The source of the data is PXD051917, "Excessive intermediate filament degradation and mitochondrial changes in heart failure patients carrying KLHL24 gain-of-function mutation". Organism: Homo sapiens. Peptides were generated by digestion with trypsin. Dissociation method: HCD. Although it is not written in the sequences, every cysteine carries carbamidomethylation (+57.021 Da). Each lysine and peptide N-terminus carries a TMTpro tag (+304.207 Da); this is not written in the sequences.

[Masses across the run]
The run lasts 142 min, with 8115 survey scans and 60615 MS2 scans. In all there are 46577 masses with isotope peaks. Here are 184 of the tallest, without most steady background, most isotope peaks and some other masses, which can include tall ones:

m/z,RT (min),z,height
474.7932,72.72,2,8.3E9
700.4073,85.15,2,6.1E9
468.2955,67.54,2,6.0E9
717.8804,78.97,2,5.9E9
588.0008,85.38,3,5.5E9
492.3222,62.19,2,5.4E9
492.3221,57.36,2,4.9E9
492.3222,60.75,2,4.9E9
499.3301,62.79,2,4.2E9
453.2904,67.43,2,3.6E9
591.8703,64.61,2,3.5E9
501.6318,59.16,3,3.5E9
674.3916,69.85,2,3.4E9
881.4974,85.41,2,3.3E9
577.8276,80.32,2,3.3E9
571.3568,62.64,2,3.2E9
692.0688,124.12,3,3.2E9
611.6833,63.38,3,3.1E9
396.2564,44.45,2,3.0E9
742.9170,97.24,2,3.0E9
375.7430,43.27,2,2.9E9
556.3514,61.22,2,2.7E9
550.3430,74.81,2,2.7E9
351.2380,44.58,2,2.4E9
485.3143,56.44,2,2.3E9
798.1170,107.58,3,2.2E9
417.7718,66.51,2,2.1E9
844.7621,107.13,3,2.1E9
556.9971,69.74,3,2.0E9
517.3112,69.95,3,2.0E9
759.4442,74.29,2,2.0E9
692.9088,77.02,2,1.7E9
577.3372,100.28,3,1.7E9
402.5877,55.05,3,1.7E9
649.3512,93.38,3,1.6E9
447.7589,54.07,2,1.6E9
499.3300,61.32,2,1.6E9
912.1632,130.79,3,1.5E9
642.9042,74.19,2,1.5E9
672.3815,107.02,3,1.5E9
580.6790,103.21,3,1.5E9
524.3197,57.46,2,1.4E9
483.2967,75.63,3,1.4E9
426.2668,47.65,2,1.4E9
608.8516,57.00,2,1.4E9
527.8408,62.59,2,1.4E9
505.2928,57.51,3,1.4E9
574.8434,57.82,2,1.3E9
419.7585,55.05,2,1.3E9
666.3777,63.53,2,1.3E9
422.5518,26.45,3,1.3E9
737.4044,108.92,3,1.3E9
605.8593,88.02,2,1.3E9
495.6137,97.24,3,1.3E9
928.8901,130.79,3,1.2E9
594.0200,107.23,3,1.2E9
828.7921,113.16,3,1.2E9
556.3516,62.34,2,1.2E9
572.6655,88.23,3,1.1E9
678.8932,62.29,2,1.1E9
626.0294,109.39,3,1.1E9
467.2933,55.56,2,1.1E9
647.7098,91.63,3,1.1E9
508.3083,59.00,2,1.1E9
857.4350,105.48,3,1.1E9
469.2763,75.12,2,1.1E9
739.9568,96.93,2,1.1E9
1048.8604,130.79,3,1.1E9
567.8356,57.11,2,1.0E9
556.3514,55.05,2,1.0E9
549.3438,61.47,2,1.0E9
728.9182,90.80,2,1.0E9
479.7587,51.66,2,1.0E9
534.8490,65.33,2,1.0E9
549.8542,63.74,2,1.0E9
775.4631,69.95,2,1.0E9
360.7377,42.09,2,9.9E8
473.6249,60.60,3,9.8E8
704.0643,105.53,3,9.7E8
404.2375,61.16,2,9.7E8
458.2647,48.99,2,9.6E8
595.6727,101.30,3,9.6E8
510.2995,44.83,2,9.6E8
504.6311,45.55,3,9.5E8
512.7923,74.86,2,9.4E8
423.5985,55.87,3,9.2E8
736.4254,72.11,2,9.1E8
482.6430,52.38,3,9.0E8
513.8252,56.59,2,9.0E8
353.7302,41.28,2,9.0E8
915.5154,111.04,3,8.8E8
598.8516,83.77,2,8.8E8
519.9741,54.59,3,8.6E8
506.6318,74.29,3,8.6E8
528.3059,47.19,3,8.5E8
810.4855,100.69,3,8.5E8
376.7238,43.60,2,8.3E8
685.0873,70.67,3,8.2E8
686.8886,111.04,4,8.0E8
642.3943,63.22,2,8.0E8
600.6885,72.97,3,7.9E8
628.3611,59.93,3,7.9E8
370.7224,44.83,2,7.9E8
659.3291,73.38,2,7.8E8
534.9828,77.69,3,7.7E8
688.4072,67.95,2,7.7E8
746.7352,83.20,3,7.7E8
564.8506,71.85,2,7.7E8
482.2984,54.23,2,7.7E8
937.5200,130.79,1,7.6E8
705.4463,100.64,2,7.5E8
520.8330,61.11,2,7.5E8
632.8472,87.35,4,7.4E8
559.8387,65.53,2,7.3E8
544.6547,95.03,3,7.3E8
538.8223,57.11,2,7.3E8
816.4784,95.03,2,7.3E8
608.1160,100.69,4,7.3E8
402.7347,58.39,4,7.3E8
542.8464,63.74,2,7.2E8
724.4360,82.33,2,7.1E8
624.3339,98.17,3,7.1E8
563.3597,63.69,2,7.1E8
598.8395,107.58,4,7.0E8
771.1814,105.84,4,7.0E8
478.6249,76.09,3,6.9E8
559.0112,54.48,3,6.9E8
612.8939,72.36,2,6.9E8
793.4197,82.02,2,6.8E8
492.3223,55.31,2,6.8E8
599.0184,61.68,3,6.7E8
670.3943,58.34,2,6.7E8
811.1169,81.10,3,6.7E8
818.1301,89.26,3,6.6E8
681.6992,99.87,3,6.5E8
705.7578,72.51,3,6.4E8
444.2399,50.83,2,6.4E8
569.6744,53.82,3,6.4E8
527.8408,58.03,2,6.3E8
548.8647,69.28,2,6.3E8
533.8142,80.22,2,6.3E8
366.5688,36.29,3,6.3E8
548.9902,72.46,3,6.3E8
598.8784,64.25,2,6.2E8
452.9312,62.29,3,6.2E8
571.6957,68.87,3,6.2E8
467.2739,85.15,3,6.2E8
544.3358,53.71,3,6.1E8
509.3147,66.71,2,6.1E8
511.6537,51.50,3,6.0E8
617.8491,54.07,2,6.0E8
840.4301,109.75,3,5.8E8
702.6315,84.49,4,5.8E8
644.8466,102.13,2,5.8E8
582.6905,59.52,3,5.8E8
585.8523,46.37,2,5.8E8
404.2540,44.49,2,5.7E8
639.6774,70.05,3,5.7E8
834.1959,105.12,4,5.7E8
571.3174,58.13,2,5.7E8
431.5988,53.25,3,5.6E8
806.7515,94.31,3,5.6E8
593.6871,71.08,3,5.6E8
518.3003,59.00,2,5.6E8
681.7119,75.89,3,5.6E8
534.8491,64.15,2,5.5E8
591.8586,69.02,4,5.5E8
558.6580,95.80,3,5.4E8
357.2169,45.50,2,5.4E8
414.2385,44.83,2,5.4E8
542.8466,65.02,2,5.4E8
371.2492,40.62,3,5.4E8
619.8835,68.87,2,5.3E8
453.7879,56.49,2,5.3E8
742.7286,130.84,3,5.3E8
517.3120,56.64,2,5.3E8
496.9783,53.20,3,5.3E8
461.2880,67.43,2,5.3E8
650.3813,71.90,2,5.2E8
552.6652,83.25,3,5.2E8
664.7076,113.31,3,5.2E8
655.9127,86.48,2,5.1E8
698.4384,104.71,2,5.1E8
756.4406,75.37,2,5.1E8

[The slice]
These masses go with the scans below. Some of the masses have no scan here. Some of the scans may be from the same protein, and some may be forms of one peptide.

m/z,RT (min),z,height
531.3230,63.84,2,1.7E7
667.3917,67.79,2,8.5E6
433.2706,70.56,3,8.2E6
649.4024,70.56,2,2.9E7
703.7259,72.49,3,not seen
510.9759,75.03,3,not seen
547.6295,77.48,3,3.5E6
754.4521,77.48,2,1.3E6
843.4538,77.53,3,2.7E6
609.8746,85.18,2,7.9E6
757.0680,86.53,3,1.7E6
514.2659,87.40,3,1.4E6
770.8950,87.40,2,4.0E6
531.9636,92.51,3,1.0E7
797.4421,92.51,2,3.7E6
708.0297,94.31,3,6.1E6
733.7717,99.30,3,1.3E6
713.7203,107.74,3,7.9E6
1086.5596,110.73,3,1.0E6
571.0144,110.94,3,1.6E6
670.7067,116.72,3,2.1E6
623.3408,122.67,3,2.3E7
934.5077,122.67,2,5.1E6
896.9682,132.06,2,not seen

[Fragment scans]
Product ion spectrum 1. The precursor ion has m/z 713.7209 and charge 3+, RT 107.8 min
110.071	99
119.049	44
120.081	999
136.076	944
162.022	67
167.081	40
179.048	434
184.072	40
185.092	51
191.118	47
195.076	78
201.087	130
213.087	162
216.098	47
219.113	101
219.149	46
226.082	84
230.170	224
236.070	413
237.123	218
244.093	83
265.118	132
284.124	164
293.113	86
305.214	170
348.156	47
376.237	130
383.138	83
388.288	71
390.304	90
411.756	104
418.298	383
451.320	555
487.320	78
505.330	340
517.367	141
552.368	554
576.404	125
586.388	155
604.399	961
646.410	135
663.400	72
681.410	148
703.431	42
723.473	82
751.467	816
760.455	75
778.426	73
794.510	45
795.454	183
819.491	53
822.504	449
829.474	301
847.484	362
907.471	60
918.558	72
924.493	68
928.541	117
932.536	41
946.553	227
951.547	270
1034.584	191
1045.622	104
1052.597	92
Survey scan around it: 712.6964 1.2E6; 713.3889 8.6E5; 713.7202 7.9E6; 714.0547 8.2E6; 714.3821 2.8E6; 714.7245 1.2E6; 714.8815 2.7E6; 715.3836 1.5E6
Suggested sequence: LSVFAETYENETK (high)
Protein: Dysferlin (DYSF, O75923)
Ion assignments:
120.081	imm. F
136.076	imm. Y
191.118	internal FA-CO
201.087	internal AE
216.098	internal EN-CO
219.113	internal FA
226.082	internal EN-H2O
237.123	internal TY-CO
244.093	internal EN
265.118	internal TY
293.113	internal YE
305.214	tag ion
348.156	internal FAE
390.304	a1+
418.298	b1+
451.320	y1+
487.320	b2-H2O+
505.330	b2+
552.368	y2+
576.404	a3+
586.388	b3-H2O+
604.399	b3+
663.400	y3-H2O+
681.410	y3+
723.473	a4+
751.467	b4+
778.426	y4-NH3+
794.510	a5+
795.454	y4+
822.504	b5+
907.471	y5-NH3+
924.493	y5+
951.547	b6+
1034.584	b7-H2O+
1052.597	b7+

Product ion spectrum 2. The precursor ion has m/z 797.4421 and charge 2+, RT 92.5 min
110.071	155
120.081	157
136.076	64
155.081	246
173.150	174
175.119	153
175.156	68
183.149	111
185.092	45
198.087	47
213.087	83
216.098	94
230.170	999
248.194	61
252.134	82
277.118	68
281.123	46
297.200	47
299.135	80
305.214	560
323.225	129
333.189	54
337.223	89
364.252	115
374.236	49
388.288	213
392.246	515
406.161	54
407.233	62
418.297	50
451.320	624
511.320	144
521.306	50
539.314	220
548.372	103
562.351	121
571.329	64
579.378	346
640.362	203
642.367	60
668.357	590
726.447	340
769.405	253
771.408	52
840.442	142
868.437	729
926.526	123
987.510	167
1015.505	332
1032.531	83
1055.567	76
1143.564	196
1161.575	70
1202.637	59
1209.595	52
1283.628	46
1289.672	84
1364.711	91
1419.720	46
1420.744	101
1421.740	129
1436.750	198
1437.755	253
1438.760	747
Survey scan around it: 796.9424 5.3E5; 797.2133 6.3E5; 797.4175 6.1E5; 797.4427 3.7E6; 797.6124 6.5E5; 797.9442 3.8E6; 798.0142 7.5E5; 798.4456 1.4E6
Suggested sequence: SFEEAFQK (high)
Protein: Multifunctional protein CAD (CAD, P27708)
Ion assignments:
120.081	imm. F
277.118	internal FE
305.214	tag ion
364.252	a1+
392.246	b1+
406.161	internal FEE
451.320	y1+
511.320	a2+
521.306	b2-H2O+
539.314	b2+
562.351	y2-NH3+
579.378	y2+
640.362	a3+
668.357	b3+
726.447	y3+
840.442	a5+
868.437	b5+
926.526	y5+
987.510	a6+
1015.505	b6+
1055.567	y6+
1143.564	b7+
1202.637	y7+

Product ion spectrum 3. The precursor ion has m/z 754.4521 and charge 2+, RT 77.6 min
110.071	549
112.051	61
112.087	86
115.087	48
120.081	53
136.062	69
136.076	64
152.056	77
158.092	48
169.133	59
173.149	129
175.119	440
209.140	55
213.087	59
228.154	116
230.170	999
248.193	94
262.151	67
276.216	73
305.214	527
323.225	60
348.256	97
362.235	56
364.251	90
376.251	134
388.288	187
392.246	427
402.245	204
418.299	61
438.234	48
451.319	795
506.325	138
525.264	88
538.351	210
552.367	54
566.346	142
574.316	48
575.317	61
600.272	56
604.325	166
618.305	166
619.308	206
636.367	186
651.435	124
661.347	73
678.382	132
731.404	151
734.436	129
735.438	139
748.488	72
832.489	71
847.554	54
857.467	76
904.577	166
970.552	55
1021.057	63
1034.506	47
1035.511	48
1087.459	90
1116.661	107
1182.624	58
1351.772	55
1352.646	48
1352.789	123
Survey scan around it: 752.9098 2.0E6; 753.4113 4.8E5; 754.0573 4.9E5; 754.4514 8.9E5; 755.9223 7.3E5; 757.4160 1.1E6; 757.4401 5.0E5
Suggested sequence: SPDGPVLSK (high)
Protein: Tetratricopeptide repeat protein 28 (TTC28, Q96AY4)
Ion assignments:
305.214	tag ion
364.251	a1+
392.246	b1+
451.319	y1+
538.351	y2+
604.325	b3+
651.435	y3+
661.347	b4+
847.554	y5+
857.467	b6+
904.577	y6+
970.552	b7+
1116.661	y8+

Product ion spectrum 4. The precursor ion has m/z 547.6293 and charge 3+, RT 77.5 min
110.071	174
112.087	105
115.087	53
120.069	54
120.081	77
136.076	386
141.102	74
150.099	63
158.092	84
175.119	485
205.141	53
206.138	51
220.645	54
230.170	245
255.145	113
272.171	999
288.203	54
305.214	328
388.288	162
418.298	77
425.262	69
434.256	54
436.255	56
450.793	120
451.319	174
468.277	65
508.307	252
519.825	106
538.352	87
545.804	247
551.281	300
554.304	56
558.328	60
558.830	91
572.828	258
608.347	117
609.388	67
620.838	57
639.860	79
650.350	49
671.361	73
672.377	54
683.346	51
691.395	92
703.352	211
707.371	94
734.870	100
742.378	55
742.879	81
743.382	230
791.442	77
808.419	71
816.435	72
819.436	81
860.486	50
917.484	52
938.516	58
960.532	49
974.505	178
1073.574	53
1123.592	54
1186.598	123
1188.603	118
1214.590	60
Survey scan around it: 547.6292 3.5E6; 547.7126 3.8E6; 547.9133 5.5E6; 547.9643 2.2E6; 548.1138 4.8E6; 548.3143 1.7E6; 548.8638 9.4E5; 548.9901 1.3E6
Suggested sequence: MDVGTIYREPR (high)
Protein: Dysferlin (DYSF, O75923)
Ion assignments:
112.087	imm. R-NH3
136.076	imm. Y
158.092	y1-NH3+
175.119	y1+
255.145	y2-NH3+
272.171	y2+
305.214	tag ion
436.255	b1+
545.804	y9++
551.281	b2+
620.838	b8++
650.350	b3+
703.352	y5-NH3+
707.371	b4+
808.419	b5+
816.435	y6-NH3+
917.484	y7-NH3+
974.505	y8-NH3+
1073.574	y9-NH3+
1188.603	y10-NH3+

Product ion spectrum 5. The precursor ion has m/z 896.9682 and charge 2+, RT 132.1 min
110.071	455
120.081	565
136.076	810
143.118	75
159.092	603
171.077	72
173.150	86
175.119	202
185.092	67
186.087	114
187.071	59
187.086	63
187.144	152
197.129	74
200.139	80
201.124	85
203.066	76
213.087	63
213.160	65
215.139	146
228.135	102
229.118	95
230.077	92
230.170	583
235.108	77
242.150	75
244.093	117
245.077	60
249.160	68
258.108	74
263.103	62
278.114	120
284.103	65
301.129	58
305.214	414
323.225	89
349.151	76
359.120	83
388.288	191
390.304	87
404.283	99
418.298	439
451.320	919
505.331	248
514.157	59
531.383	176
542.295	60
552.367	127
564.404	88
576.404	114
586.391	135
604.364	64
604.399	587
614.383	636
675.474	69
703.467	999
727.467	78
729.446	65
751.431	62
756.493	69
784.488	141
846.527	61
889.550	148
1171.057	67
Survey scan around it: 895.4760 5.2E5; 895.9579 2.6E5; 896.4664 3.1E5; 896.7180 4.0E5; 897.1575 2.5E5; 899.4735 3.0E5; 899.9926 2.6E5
Suggested sequence: unknown

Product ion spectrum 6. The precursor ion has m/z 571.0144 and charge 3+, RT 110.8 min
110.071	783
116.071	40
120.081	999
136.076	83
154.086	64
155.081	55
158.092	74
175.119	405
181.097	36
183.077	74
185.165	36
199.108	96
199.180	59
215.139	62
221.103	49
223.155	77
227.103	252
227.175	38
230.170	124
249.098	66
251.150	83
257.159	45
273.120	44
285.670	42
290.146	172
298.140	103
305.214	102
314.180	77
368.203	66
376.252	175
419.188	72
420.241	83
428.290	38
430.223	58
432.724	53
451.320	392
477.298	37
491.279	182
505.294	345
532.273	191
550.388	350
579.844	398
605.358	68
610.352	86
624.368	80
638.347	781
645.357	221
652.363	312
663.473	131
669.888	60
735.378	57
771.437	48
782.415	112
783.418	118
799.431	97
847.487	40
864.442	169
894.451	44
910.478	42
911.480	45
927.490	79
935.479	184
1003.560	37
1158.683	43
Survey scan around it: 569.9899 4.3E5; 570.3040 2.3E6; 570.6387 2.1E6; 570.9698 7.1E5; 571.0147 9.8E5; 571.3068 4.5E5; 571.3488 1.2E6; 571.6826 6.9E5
Suggested sequence: DAFPEAIIVK (high)
Protein: NADH dehydrogenase [ubiquinone] 1 alpha subcomplex subunit 9, mitochondrial (NDUFA9, Q16795)
Ion assignments:
120.081	imm. F
298.140	internal PEA
305.214	tag ion
420.241	b1+
451.320	y1+
491.279	b2+
550.388	y2+
610.352	a3+
638.347	b3+
663.473	y3+
864.442	b5+
935.479	b6+

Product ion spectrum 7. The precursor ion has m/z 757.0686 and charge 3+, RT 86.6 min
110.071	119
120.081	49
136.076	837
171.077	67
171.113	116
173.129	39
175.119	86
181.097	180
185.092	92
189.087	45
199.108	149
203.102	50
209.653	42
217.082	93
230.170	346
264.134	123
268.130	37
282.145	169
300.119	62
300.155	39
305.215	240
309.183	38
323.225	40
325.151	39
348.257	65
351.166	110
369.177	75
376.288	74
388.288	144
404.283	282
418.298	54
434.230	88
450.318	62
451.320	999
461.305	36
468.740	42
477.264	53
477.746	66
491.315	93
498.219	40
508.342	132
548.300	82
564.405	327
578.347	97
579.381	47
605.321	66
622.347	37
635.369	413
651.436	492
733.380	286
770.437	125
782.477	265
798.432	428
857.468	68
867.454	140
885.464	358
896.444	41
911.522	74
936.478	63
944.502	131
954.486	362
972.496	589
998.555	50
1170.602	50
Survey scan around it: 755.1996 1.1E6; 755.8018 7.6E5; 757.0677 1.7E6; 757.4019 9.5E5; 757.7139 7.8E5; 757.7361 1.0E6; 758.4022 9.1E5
Suggested sequence: VSSGYSSPTTSEMSIK (high)
Protein: Tetratricopeptide repeat protein 28 (TTC28, Q96AY4)
Ion assignments:
136.076	imm. Y
171.077	internal TS-H2O
171.113	internal PT-CO
181.097	internal PT-H2O
185.092	internal SP
189.087	internal TS
199.108	internal PT
203.102	internal TT
217.082	internal SE
282.145	internal PTT-H2O
300.155	internal PTT
305.215	tag ion
376.288	a1+
404.283	b1+
451.320	y1+
491.315	b2+
564.405	y2+
578.347	b3+
635.369	b4+
651.436	y3+
770.437	a5+
782.477	y4+
798.432	b5+
857.468	a6+
867.454	b6-H2O+
885.464	b6+
911.522	y5+
944.502	a7+
954.486	b7-H2O+
972.496	b7+
998.555	y6+
1170.602	b9+

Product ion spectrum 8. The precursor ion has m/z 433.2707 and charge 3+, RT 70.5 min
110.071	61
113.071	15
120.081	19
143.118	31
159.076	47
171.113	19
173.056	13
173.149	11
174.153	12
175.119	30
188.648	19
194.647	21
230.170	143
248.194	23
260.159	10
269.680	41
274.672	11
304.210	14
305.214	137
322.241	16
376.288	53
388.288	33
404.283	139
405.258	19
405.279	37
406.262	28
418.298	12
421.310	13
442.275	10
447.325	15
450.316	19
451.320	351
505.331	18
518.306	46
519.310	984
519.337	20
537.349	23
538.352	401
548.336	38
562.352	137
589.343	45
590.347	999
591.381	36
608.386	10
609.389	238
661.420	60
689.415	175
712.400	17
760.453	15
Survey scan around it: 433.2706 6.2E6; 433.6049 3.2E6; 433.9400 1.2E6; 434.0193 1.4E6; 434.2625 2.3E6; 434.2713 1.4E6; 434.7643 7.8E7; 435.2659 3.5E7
Suggested sequence: VDAVASK (high)
Protein: Acyl-coenzyme A synthetase ACSM3, mitochondrial (ACSM3, Q53FZ2) (or a close relative)
Ion assignments:
143.118	internal AV-CO
159.076	internal AS
171.113	internal AV
269.680	y2++
305.214	tag ion
376.288	a1+
404.283	b1+
451.320	y1+
519.310	b2+
538.352	y2+
562.352	a3+
590.347	b3+
591.381	y3-H2O+
609.389	y3+
661.420	a4+
689.415	b4+
760.453	b5+

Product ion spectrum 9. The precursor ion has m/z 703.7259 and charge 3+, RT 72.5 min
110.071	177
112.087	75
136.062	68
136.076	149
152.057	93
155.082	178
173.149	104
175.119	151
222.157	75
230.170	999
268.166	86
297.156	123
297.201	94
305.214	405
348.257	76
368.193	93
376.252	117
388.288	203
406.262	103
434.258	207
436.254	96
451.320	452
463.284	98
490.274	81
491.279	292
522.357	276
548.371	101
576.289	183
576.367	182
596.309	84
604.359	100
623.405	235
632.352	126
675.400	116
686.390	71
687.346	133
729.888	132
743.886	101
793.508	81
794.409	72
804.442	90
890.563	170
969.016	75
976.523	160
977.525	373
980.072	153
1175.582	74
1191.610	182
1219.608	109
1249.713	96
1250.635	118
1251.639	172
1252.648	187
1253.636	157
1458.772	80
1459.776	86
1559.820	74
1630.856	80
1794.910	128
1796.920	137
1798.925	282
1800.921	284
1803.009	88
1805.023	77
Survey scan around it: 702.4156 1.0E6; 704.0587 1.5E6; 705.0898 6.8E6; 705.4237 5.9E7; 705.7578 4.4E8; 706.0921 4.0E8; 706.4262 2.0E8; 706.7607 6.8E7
Suggested sequence: MGRPEGEGTPGLTAK (high)
Protein: Protein Hook homolog 2 (HOOK2, Q96ED9)
Ion assignments:
112.087	imm. R-NH3
305.214	tag ion
436.254	b1+
451.320	y1+
522.357	y2+
623.405	y3+
632.352	b3-NH3+
687.346	b11++
743.886	b12++
793.508	y5+
794.409	b13++
890.563	y6+
1191.610	a9+
1219.608	b9+

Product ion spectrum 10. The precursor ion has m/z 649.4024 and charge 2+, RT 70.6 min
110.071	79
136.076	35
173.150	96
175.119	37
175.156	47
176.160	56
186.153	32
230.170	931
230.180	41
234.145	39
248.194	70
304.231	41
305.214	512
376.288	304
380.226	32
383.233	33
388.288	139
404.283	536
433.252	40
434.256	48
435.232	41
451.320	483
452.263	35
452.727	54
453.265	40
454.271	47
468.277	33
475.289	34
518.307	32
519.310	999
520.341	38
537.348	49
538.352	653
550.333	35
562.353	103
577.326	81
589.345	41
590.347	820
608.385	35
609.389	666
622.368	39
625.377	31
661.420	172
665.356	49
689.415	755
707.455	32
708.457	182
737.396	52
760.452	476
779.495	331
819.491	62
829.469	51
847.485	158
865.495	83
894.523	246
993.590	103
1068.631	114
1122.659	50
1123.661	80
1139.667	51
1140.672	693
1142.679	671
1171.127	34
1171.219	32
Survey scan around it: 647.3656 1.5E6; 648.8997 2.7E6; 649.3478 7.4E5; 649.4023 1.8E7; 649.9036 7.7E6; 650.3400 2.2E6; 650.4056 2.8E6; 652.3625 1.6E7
Same neutral mass as scan 8, at another charge and at about the same time. Shared peaks include scan 8's b1+, b2+, b3+, b4+, b5+, y1+, y2+ and y3+.
Suggested sequence: VDAVASK (high)
Protein: Acyl-coenzyme A synthetase ACSM3, mitochondrial (ACSM3, Q53FZ2) (or a close relative)
Ion assignments:
305.214	tag ion
376.288	a1+
404.283	b1+
451.320	y1+
519.310	b2+
520.341	y2-H2O+
538.352	y2+
562.353	a3+
590.347	b3+
609.389	y3+
661.420	a4+
689.415	b4+
708.457	y4+
760.452	b5+
779.495	y5+
819.491	a6+
829.469	b6-H2O+
847.485	b6+
894.523	y6+

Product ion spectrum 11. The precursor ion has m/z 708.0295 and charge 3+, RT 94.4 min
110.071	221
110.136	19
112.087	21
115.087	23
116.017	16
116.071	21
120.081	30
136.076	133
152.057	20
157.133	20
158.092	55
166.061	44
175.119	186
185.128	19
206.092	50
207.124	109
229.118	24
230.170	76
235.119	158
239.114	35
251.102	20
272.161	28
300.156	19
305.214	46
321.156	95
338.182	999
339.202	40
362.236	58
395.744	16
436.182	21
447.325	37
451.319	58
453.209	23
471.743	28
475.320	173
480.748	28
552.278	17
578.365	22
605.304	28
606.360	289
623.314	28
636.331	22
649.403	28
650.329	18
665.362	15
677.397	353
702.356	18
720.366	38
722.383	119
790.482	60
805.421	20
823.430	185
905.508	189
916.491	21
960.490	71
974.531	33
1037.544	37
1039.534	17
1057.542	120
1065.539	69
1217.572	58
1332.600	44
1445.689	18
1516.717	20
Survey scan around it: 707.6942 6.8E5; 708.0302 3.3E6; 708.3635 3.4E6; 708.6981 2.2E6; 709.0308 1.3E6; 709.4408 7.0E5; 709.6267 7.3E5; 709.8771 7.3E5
Suggested sequence: GLMAIDCPHTGIVDYR (high)
Protein: L-2-hydroxyglutarate dehydrogenase, mitochondrial (L2HGDH, Q9H9P8)
Ion assignments:
110.071	imm. H
112.087	imm. R-NH3
136.076	imm. Y
157.133	internal AI-CO
158.092	y1-NH3+
175.119	y1+
185.128	internal AI
207.124	internal PH-CO
229.118	internal ID
235.119	internal PH
239.114	internal HT
272.161	internal TGI
300.156	internal AID
305.214	tag ion
321.156	y2-NH3+
338.182	y2+
362.236	b1+
436.182	y3-NH3+
447.325	a2+
453.209	y3+
471.743	y8-H2O++
475.320	b2+
480.748	y8++
552.278	y4+
578.365	a3+
606.360	b3+
649.403	a4+
650.329	b9++
665.362	y5+
677.397	b4+
702.356	precursor-NH3+++
722.383	y6+
790.482	b5+
805.421	y7-H2O+
823.430	y7+
905.508	b6+
960.490	y8+
1037.544	a7+
1039.534	y9-H2O+
1057.542	y9+
1065.539	b7+
1217.572	y10+
1332.600	y11+
1445.689	y12+
1516.717	y13+

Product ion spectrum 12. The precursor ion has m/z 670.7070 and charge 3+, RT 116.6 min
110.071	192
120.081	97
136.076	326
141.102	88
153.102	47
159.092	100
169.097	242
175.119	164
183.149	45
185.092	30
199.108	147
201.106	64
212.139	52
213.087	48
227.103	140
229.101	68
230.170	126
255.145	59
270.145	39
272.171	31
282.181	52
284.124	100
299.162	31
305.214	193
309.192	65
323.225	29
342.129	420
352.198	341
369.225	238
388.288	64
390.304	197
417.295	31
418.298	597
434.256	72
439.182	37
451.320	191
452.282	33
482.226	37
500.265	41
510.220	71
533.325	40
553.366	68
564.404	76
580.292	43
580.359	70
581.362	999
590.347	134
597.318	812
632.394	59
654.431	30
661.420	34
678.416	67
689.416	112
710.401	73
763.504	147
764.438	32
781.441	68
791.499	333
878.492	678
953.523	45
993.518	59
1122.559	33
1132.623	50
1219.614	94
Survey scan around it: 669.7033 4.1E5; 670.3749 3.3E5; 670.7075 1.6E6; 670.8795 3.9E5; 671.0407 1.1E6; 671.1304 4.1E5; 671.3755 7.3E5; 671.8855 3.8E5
Suggested sequence: IYPLPEDPAIPMPPR (high)
Protein: Dysferlin (DYSF, O75923)
Ion assignments:
136.076	imm. Y
141.102	internal PA-CO
169.097	internal PA
175.119	y1+
185.092	internal DP-CO
199.108	internal PE-CO
201.106	internal PM-CO
213.087	internal DP
227.103	internal PE
229.101	internal PM
255.145	y2-NH3+
272.171	y2+
282.181	internal PAI
284.124	internal DPA
299.162	y5++
305.214	tag ion
342.129	internal PED
352.198	y3-NH3+
369.225	y3+
390.304	a1+
418.298	b1+
439.182	internal PEDP
500.265	y4+
510.220	internal PEDPA
553.366	a2+
580.292	y5-NH3+
581.362	b2+
597.318	y5+
678.416	b3+
710.401	y6+
763.504	a4+
781.441	y7+
791.499	b4+
878.492	y8+
993.518	y9+
1122.559	y10+
1132.623	b7+
1219.614	y11+

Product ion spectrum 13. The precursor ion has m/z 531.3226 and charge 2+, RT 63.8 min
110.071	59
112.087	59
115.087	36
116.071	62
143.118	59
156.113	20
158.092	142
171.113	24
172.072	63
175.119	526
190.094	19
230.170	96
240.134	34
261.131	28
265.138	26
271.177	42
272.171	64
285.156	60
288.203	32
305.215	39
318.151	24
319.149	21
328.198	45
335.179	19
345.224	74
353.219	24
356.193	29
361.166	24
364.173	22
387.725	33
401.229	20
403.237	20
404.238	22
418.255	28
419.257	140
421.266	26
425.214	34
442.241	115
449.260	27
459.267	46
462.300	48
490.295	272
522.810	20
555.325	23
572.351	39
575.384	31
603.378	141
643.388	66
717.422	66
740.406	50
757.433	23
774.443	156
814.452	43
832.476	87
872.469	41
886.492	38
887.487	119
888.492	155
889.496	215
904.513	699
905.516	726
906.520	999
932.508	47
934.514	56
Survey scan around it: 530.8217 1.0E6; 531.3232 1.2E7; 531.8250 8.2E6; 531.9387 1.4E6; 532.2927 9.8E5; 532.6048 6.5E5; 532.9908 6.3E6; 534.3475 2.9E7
Suggested sequence: NALNGIR (high)
Protein: RNA-binding protein with multiple splicing (RBPMS, Q93062) (or a close relative)
Ion assignments:
112.087	imm. R-NH3
158.092	y1-NH3+
175.119	y1+
271.177	y2-NH3+
285.156	internal LNG
288.203	y2+
305.215	tag ion
328.198	y3-NH3+
345.224	y3+
356.193	internal ALNG
419.257	b1+
442.241	y4-NH3+
459.267	y4+
462.300	a2+
490.295	b2+
522.810	precursor-NH3++
555.325	y5-NH3+
572.351	y5+
575.384	a3+
603.378	b3+
643.388	y6+
717.422	b4+
774.443	b5+

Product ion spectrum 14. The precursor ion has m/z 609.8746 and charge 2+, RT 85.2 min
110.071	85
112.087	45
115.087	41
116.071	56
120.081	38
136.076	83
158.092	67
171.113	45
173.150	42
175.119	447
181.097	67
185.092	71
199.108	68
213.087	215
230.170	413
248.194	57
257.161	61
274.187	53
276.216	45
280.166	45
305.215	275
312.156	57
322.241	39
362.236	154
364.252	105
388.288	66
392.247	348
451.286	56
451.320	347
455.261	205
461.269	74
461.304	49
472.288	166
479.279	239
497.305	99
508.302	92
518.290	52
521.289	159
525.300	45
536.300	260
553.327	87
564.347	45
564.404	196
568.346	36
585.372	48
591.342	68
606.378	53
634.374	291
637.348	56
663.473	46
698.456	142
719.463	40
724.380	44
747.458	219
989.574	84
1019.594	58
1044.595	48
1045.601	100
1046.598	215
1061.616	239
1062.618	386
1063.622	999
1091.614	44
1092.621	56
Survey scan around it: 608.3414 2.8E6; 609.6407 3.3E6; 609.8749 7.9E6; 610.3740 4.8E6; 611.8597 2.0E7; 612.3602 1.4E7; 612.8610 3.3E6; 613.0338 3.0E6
Suggested sequence: SELLPTVR (high)
Protein: Multifunctional protein CAD (CAD, P27708)
Ion assignments:
112.087	imm. R-NH3
158.092	y1-NH3+
175.119	y1+
257.161	y2-NH3+
274.187	y2+
305.215	tag ion
364.252	a1+
392.247	b1+
455.261	y4-NH3+
472.288	y4+
521.289	b2+
568.346	y5-NH3+
585.372	y5+
606.378	a3+
634.374	b3+
698.456	y6+
719.463	a4+
747.458	b4+

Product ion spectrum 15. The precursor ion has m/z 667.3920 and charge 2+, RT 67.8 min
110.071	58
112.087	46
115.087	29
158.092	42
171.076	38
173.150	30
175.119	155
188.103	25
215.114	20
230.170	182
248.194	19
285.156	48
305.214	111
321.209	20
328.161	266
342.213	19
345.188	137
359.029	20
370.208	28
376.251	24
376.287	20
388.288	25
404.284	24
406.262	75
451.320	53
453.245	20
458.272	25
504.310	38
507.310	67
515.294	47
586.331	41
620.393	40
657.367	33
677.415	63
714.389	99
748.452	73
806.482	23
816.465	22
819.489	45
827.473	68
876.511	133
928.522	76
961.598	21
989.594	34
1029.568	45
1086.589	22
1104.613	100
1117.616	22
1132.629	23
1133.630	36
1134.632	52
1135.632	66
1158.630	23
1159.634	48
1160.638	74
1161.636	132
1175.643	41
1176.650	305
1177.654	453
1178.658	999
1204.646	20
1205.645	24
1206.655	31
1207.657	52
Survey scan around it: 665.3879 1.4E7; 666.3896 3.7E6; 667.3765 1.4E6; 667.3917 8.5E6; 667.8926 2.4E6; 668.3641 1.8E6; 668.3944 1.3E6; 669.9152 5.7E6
Suggested sequence: TTIGAAGLP[+15.9949]GR (medium)
Protein: Collagen alpha-6(IV) chain (COL4A6, Q14031), if the peptide is right
Ion assignments:
112.087	imm. R-NH3
158.092	y1-NH3+
175.119	y1+
215.114	y2-NH3+
285.156	y6-NH3++
305.214	tag ion
328.161	y3-NH3+
345.188	y3+
406.262	b1+
458.272	y4+
507.310	b2+
515.294	y5+
586.331	y6+
620.393	b3+
657.367	y7+
677.415	b4+
714.389	y8+
748.452	b5+
819.489	b6+
827.473	y9+
876.511	b7+
928.522	y10+
961.598	a8+
989.594	b8+

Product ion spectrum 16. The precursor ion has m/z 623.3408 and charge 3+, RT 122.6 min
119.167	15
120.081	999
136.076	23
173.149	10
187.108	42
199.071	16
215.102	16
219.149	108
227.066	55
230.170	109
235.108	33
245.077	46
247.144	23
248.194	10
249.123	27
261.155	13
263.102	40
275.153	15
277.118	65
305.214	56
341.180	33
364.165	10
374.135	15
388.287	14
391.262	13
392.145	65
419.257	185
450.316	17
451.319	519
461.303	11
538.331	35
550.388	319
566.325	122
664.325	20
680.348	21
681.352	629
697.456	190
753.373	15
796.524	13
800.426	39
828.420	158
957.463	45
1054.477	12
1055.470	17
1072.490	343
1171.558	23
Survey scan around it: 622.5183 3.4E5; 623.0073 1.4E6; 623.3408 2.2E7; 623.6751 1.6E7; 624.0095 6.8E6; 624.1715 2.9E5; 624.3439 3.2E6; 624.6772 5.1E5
Suggested sequence: NFDFEDVFVK (high)
Protein: NADH dehydrogenase [ubiquinone] 1 alpha subcomplex subunit 9, mitochondrial (NDUFA9, Q16795)
Ion assignments:
120.081	imm. F
187.108	internal DV-CO
215.102	internal DV
219.149	internal VF-CO
227.066	internal ED-H2O
235.108	internal FD-CO
245.077	internal ED
247.144	internal VF
249.123	internal FE-CO
263.102	internal FD
277.118	internal FE
305.214	tag ion
374.135	internal DFE-H2O
391.262	a1+
392.145	internal DFE
419.257	b1+
451.319	y1+
538.331	a2+
550.388	y2+
566.325	b2+
664.325	b3-NH3+
681.352	b3+
697.456	y3+
796.524	y4+
800.426	a4+
828.420	b4+
957.463	b5+
1054.477	b6-H2O+
1055.470	b6-NH3+
1072.490	b6+
1171.558	b7+

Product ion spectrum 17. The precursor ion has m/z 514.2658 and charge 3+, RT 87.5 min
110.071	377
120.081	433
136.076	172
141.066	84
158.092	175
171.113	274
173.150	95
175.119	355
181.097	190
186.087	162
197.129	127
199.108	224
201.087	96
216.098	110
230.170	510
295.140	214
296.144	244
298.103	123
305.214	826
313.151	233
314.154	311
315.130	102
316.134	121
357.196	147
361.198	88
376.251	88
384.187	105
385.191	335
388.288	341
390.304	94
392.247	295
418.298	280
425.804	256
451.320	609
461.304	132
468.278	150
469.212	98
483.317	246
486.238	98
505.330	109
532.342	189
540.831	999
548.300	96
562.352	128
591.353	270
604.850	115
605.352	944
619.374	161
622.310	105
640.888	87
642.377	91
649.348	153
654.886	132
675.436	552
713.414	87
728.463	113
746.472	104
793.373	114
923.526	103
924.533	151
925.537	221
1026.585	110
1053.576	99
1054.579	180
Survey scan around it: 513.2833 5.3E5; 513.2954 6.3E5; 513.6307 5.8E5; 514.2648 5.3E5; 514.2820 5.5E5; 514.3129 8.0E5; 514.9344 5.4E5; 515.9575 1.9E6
Suggested sequence: SLGGEGNFNWR (fairly high)
Protein: Dysferlin (DYSF, O75923)
Ion assignments:
120.081	imm. F
158.092	y1-NH3+
175.119	y1+
305.214	tag ion
361.198	y2+
392.247	b1+
505.330	b2+
562.352	b3+
619.374	b4+
622.310	y4+
793.373	y6+

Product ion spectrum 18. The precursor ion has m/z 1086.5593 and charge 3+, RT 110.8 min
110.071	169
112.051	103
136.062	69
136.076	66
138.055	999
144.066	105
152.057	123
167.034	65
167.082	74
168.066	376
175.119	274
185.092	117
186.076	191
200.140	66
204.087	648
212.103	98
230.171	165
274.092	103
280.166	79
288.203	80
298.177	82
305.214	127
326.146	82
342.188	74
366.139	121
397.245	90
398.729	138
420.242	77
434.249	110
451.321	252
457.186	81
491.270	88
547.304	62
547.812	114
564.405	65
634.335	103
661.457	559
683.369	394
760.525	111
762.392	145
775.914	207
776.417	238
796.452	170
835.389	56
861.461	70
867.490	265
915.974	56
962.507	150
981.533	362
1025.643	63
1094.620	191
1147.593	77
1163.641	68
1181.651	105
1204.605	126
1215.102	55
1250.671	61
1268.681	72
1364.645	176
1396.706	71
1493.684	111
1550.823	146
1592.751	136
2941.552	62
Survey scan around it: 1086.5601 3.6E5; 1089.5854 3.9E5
Suggested sequence: SYQLANISSPSLVVECGGQTVQSCVIR selected as M+1 (high)
Protein: Dysferlin (DYSF, O75923)
Ion assignments:
136.076	imm. Y
175.119	y1+
280.166	internal PSL-H2O
288.203	y2+
298.177	internal PSL
305.214	tag ion
397.245	internal PSLV
547.304	y4+
634.335	y5+
683.369	b3+
762.392	y6+
796.452	b4+
861.461	y7+
867.490	b5+
962.507	y8+
981.533	b6+
1094.620	b7+
1147.593	y10+
1163.641	b8-H2O+
1181.651	b8+
1204.605	y11+
1250.671	b9-H2O+
1268.681	b9+
1364.645	y12+
1493.684	y13+
1592.751	y14+

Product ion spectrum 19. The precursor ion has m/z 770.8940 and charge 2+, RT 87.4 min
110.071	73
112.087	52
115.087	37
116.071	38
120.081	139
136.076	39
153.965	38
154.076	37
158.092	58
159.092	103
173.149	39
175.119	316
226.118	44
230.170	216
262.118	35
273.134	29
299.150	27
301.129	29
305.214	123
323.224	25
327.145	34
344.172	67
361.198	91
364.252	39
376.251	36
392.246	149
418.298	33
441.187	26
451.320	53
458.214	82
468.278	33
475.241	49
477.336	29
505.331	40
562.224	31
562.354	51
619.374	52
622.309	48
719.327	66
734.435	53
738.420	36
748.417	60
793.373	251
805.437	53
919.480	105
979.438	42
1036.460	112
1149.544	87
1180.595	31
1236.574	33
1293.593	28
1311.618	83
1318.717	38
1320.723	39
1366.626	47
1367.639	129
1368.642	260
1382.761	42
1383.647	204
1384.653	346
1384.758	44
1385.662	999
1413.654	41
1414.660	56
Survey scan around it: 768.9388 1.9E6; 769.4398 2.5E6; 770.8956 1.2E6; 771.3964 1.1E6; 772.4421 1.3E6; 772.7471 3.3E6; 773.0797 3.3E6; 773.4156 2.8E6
The same neutral mass as scan 17, in a different charge state and at about the same time. The peaks in common include that scan's b1+, b2+, b3+, b4+, y1+, y2+, y4+ and y6+.
Suggested sequence: SLGGEGNFNWR (high)
Protein: Dysferlin (DYSF, O75923)
Ion assignments:
112.087	imm. R-NH3
120.081	imm. F
158.092	y1-NH3+
159.092	imm. W
175.119	y1+
305.214	tag ion
344.172	y2-NH3+
361.198	y2+
364.252	a1+
392.246	b1+
458.214	y3-NH3+
475.241	y3+
477.336	a2+
505.331	b2+
562.354	b3+
619.374	b4+
622.309	y4+
719.327	y5-NH3+
748.417	b5+
793.373	y6+
805.437	b6+
919.480	b7+
979.438	y8+
1036.460	y9+
1149.544	y10+
1180.595	b9+

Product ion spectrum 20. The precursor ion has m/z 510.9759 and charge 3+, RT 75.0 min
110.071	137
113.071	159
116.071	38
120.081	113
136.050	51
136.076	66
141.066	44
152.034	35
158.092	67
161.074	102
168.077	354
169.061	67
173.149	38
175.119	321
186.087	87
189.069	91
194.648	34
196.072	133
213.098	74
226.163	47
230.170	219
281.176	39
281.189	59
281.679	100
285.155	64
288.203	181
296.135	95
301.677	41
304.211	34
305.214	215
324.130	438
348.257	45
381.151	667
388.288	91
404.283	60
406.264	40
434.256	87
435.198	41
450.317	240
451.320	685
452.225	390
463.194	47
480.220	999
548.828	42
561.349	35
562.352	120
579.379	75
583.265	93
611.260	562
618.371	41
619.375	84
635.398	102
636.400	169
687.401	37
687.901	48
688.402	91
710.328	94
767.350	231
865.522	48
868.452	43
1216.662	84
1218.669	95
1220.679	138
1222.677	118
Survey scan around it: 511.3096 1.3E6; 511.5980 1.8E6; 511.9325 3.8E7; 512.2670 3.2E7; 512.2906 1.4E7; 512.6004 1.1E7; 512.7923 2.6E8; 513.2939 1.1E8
Suggested sequence: unidentified

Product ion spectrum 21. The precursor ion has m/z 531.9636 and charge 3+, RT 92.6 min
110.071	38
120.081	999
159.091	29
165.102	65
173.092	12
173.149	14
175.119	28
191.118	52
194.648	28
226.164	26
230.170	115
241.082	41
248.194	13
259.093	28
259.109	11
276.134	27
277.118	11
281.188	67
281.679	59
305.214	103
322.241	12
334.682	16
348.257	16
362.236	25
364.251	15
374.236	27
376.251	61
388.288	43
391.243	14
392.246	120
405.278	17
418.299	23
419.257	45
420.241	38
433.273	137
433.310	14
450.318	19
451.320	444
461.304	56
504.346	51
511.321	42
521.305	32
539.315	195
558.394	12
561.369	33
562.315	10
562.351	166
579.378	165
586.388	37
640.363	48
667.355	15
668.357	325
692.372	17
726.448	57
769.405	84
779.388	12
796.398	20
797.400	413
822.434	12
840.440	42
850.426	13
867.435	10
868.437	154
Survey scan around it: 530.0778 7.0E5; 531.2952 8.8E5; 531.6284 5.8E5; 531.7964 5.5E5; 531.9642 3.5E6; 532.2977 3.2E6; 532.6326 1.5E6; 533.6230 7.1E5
Same neutral mass as scan 2, at another charge and at about the same time. Shared peaks include that scan's b1+, b2+, b3+, b5+, y1+, y2+ and y3+.
Suggested sequence: SFEEAFQK (high)
Protein: Multifunctional protein CAD (CAD, P27708)
Ion assignments:
120.081	imm. F
226.164	y1++
241.082	internal EE-H2O
259.093	internal EE
259.109	internal FE-H2O
276.134	internal FQ
277.118	internal FE
281.679	y2-NH3++
305.214	tag ion
364.251	a1+
392.246	b1+
433.310	y1-H2O+
451.320	y1+
511.321	a2+
521.305	b2-H2O+
539.315	b2+
561.369	y2-H2O+
562.351	y2-NH3+
579.378	y2+
640.363	a3+
668.357	b3+
726.448	y3+
769.405	a4+
779.388	b4-H2O+
797.400	b4+
840.440	a5+
850.426	b5-H2O+
868.437	b5+

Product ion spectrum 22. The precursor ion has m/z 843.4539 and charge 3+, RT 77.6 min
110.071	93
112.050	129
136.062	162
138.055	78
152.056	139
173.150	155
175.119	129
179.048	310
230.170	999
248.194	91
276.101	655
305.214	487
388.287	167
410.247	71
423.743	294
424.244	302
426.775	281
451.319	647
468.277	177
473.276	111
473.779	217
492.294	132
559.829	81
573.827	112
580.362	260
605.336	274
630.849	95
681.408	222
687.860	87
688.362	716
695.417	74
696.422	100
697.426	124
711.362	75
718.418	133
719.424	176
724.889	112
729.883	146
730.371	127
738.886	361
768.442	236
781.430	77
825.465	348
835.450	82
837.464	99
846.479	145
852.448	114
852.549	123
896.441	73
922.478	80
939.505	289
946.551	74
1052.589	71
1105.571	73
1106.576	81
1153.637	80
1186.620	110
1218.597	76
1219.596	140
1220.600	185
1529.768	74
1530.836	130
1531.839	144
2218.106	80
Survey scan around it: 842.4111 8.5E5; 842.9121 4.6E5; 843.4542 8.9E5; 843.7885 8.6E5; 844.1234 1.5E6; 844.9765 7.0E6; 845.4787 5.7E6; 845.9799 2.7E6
Suggested sequence: KDMYNDTLNGSTEK (high)
Protein: KH domain-containing RNA-binding protein QKI (QKI, Q96PU8)
Ion assignments:
305.214	tag ion
426.775	b2++
451.319	y1+
492.294	b3++
573.827	b4++
580.362	y2+
630.849	b5++
681.408	y3+
688.362	b6++
729.883	b7-H2O++
730.371	b7-NH3++
738.886	b7++
768.442	y4+
825.465	y5+
852.448	b9++
852.549	b2+
922.478	y6-NH3+
939.505	y6+
1052.589	y7+
1153.637	y8+

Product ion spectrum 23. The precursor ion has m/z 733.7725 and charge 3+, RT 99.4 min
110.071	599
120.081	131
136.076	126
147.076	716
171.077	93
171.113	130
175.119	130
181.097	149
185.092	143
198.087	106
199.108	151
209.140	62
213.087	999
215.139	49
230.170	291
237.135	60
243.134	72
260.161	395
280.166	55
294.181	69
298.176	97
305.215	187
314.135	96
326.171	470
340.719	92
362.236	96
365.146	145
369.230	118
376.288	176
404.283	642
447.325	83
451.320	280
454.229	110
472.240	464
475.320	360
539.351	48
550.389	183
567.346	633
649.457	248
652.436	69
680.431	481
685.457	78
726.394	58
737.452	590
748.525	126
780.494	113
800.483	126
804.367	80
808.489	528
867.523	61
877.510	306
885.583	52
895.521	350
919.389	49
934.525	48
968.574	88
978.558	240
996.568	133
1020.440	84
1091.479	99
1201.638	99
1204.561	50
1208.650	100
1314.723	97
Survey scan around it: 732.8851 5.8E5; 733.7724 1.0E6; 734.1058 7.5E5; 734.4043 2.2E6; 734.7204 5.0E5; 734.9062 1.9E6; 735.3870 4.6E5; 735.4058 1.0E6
Suggested sequence: GIPLDQGSELHVVVK (high)
Protein: Dysferlin (DYSF, O75923)
Ion assignments:
110.071	imm. H
305.215	tag ion
362.236	b1+
447.325	a2+
451.320	y1+
475.320	b2+
550.389	y2+
649.457	y3+
685.457	b4+
726.394	b11++
748.525	y4+
800.483	b5+
885.583	y5+
1201.638	b9+
1314.723	b10+
Likely co-fragmented peptide: VYLGASTPDLQ, 2+, precursor 734.40. Ions: y1+ 147.076, y2+ 260.161, y4+ 472.240, b2+ 567.346, b3+ 680.431, b4+ 737.452, b5+ 808.489, b6+ 895.521, b7+ 996.568, b9+ 1208.650

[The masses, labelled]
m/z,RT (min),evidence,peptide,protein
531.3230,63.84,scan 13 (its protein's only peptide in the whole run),NALNGIR,RBPMS (or a close relative) (rests on one peptide)
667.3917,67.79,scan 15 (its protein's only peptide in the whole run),TTIGAAGLP[+15.9949]GR (uncertain),"COL4A6, if the peptide is right (rests on one peptide)"
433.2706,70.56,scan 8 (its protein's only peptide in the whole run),VDAVASK,ACSM3 (or a close relative) (rests on one peptide)
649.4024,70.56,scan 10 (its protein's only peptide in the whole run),VDAVASK,ACSM3 (or a close relative) (rests on one peptide)
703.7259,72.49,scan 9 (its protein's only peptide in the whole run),MGRPEGEGTPGLTAK,HOOK2 (rests on one peptide)
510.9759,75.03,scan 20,not assigned,-
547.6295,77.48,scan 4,MDVGTIYREPR,DYSF
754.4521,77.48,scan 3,SPDGPVLSK,TTC28
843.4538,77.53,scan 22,KDMYNDTLNGSTEK,QKI
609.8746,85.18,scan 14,SELLPTVR,CAD
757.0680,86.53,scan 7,VSSGYSSPTTSEMSIK,TTC28
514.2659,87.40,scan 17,SLGGEGNFNWR,DYSF
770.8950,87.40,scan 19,SLGGEGNFNWR,DYSF
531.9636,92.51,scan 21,SFEEAFQK,CAD
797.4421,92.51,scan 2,SFEEAFQK,CAD
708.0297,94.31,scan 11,GLMAIDCPHTGIVDYR,L2HGDH
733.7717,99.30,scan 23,GIPLDQGSELHVVVK,DYSF
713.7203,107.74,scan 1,LSVFAETYENETK,DYSF
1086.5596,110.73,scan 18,SYQLANISSPSLVVECGGQTVQSCVIR selected as M+1,DYSF
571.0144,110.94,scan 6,DAFPEAIIVK,NDUFA9
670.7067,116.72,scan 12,IYPLPEDPAIPMPPR,DYSF
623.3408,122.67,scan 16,NFDFEDVFVK,NDUFA9
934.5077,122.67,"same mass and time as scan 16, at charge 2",NFDFEDVFVK,NDUFA9
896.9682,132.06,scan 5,not assigned,-

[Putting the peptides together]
- Scans 1, 4, 12, 17, 18, 19 and 23: 6 peptides of Dysferlin (DYSF, O75923). These scans cover residues 56-70, 303-313, 875-887, 1346-1372, 1551-1565 and 1860-1870 of its 2080 residues.
- Scans 2, 14 and 21: 2 peptides of Multifunctional protein CAD (CAD, P27708). These scans cover residues 771-778 and 1326-1333 of its 2225 residues.
- Scans 3 and 7: 2 peptides of Tetratricopeptide repeat protein 28 (TTC28, Q96AY4). These scans cover residues 47-55 and 2245-2260 of its 2481 residues.
- Scans 6 and 16: 2 peptides of NADH dehydrogenase [ubiquinone] 1 alpha subcomplex subunit 9, mitochondrial (NDUFA9, Q16795). These scans cover residues 138-147 and 193-202 of its 377 residues.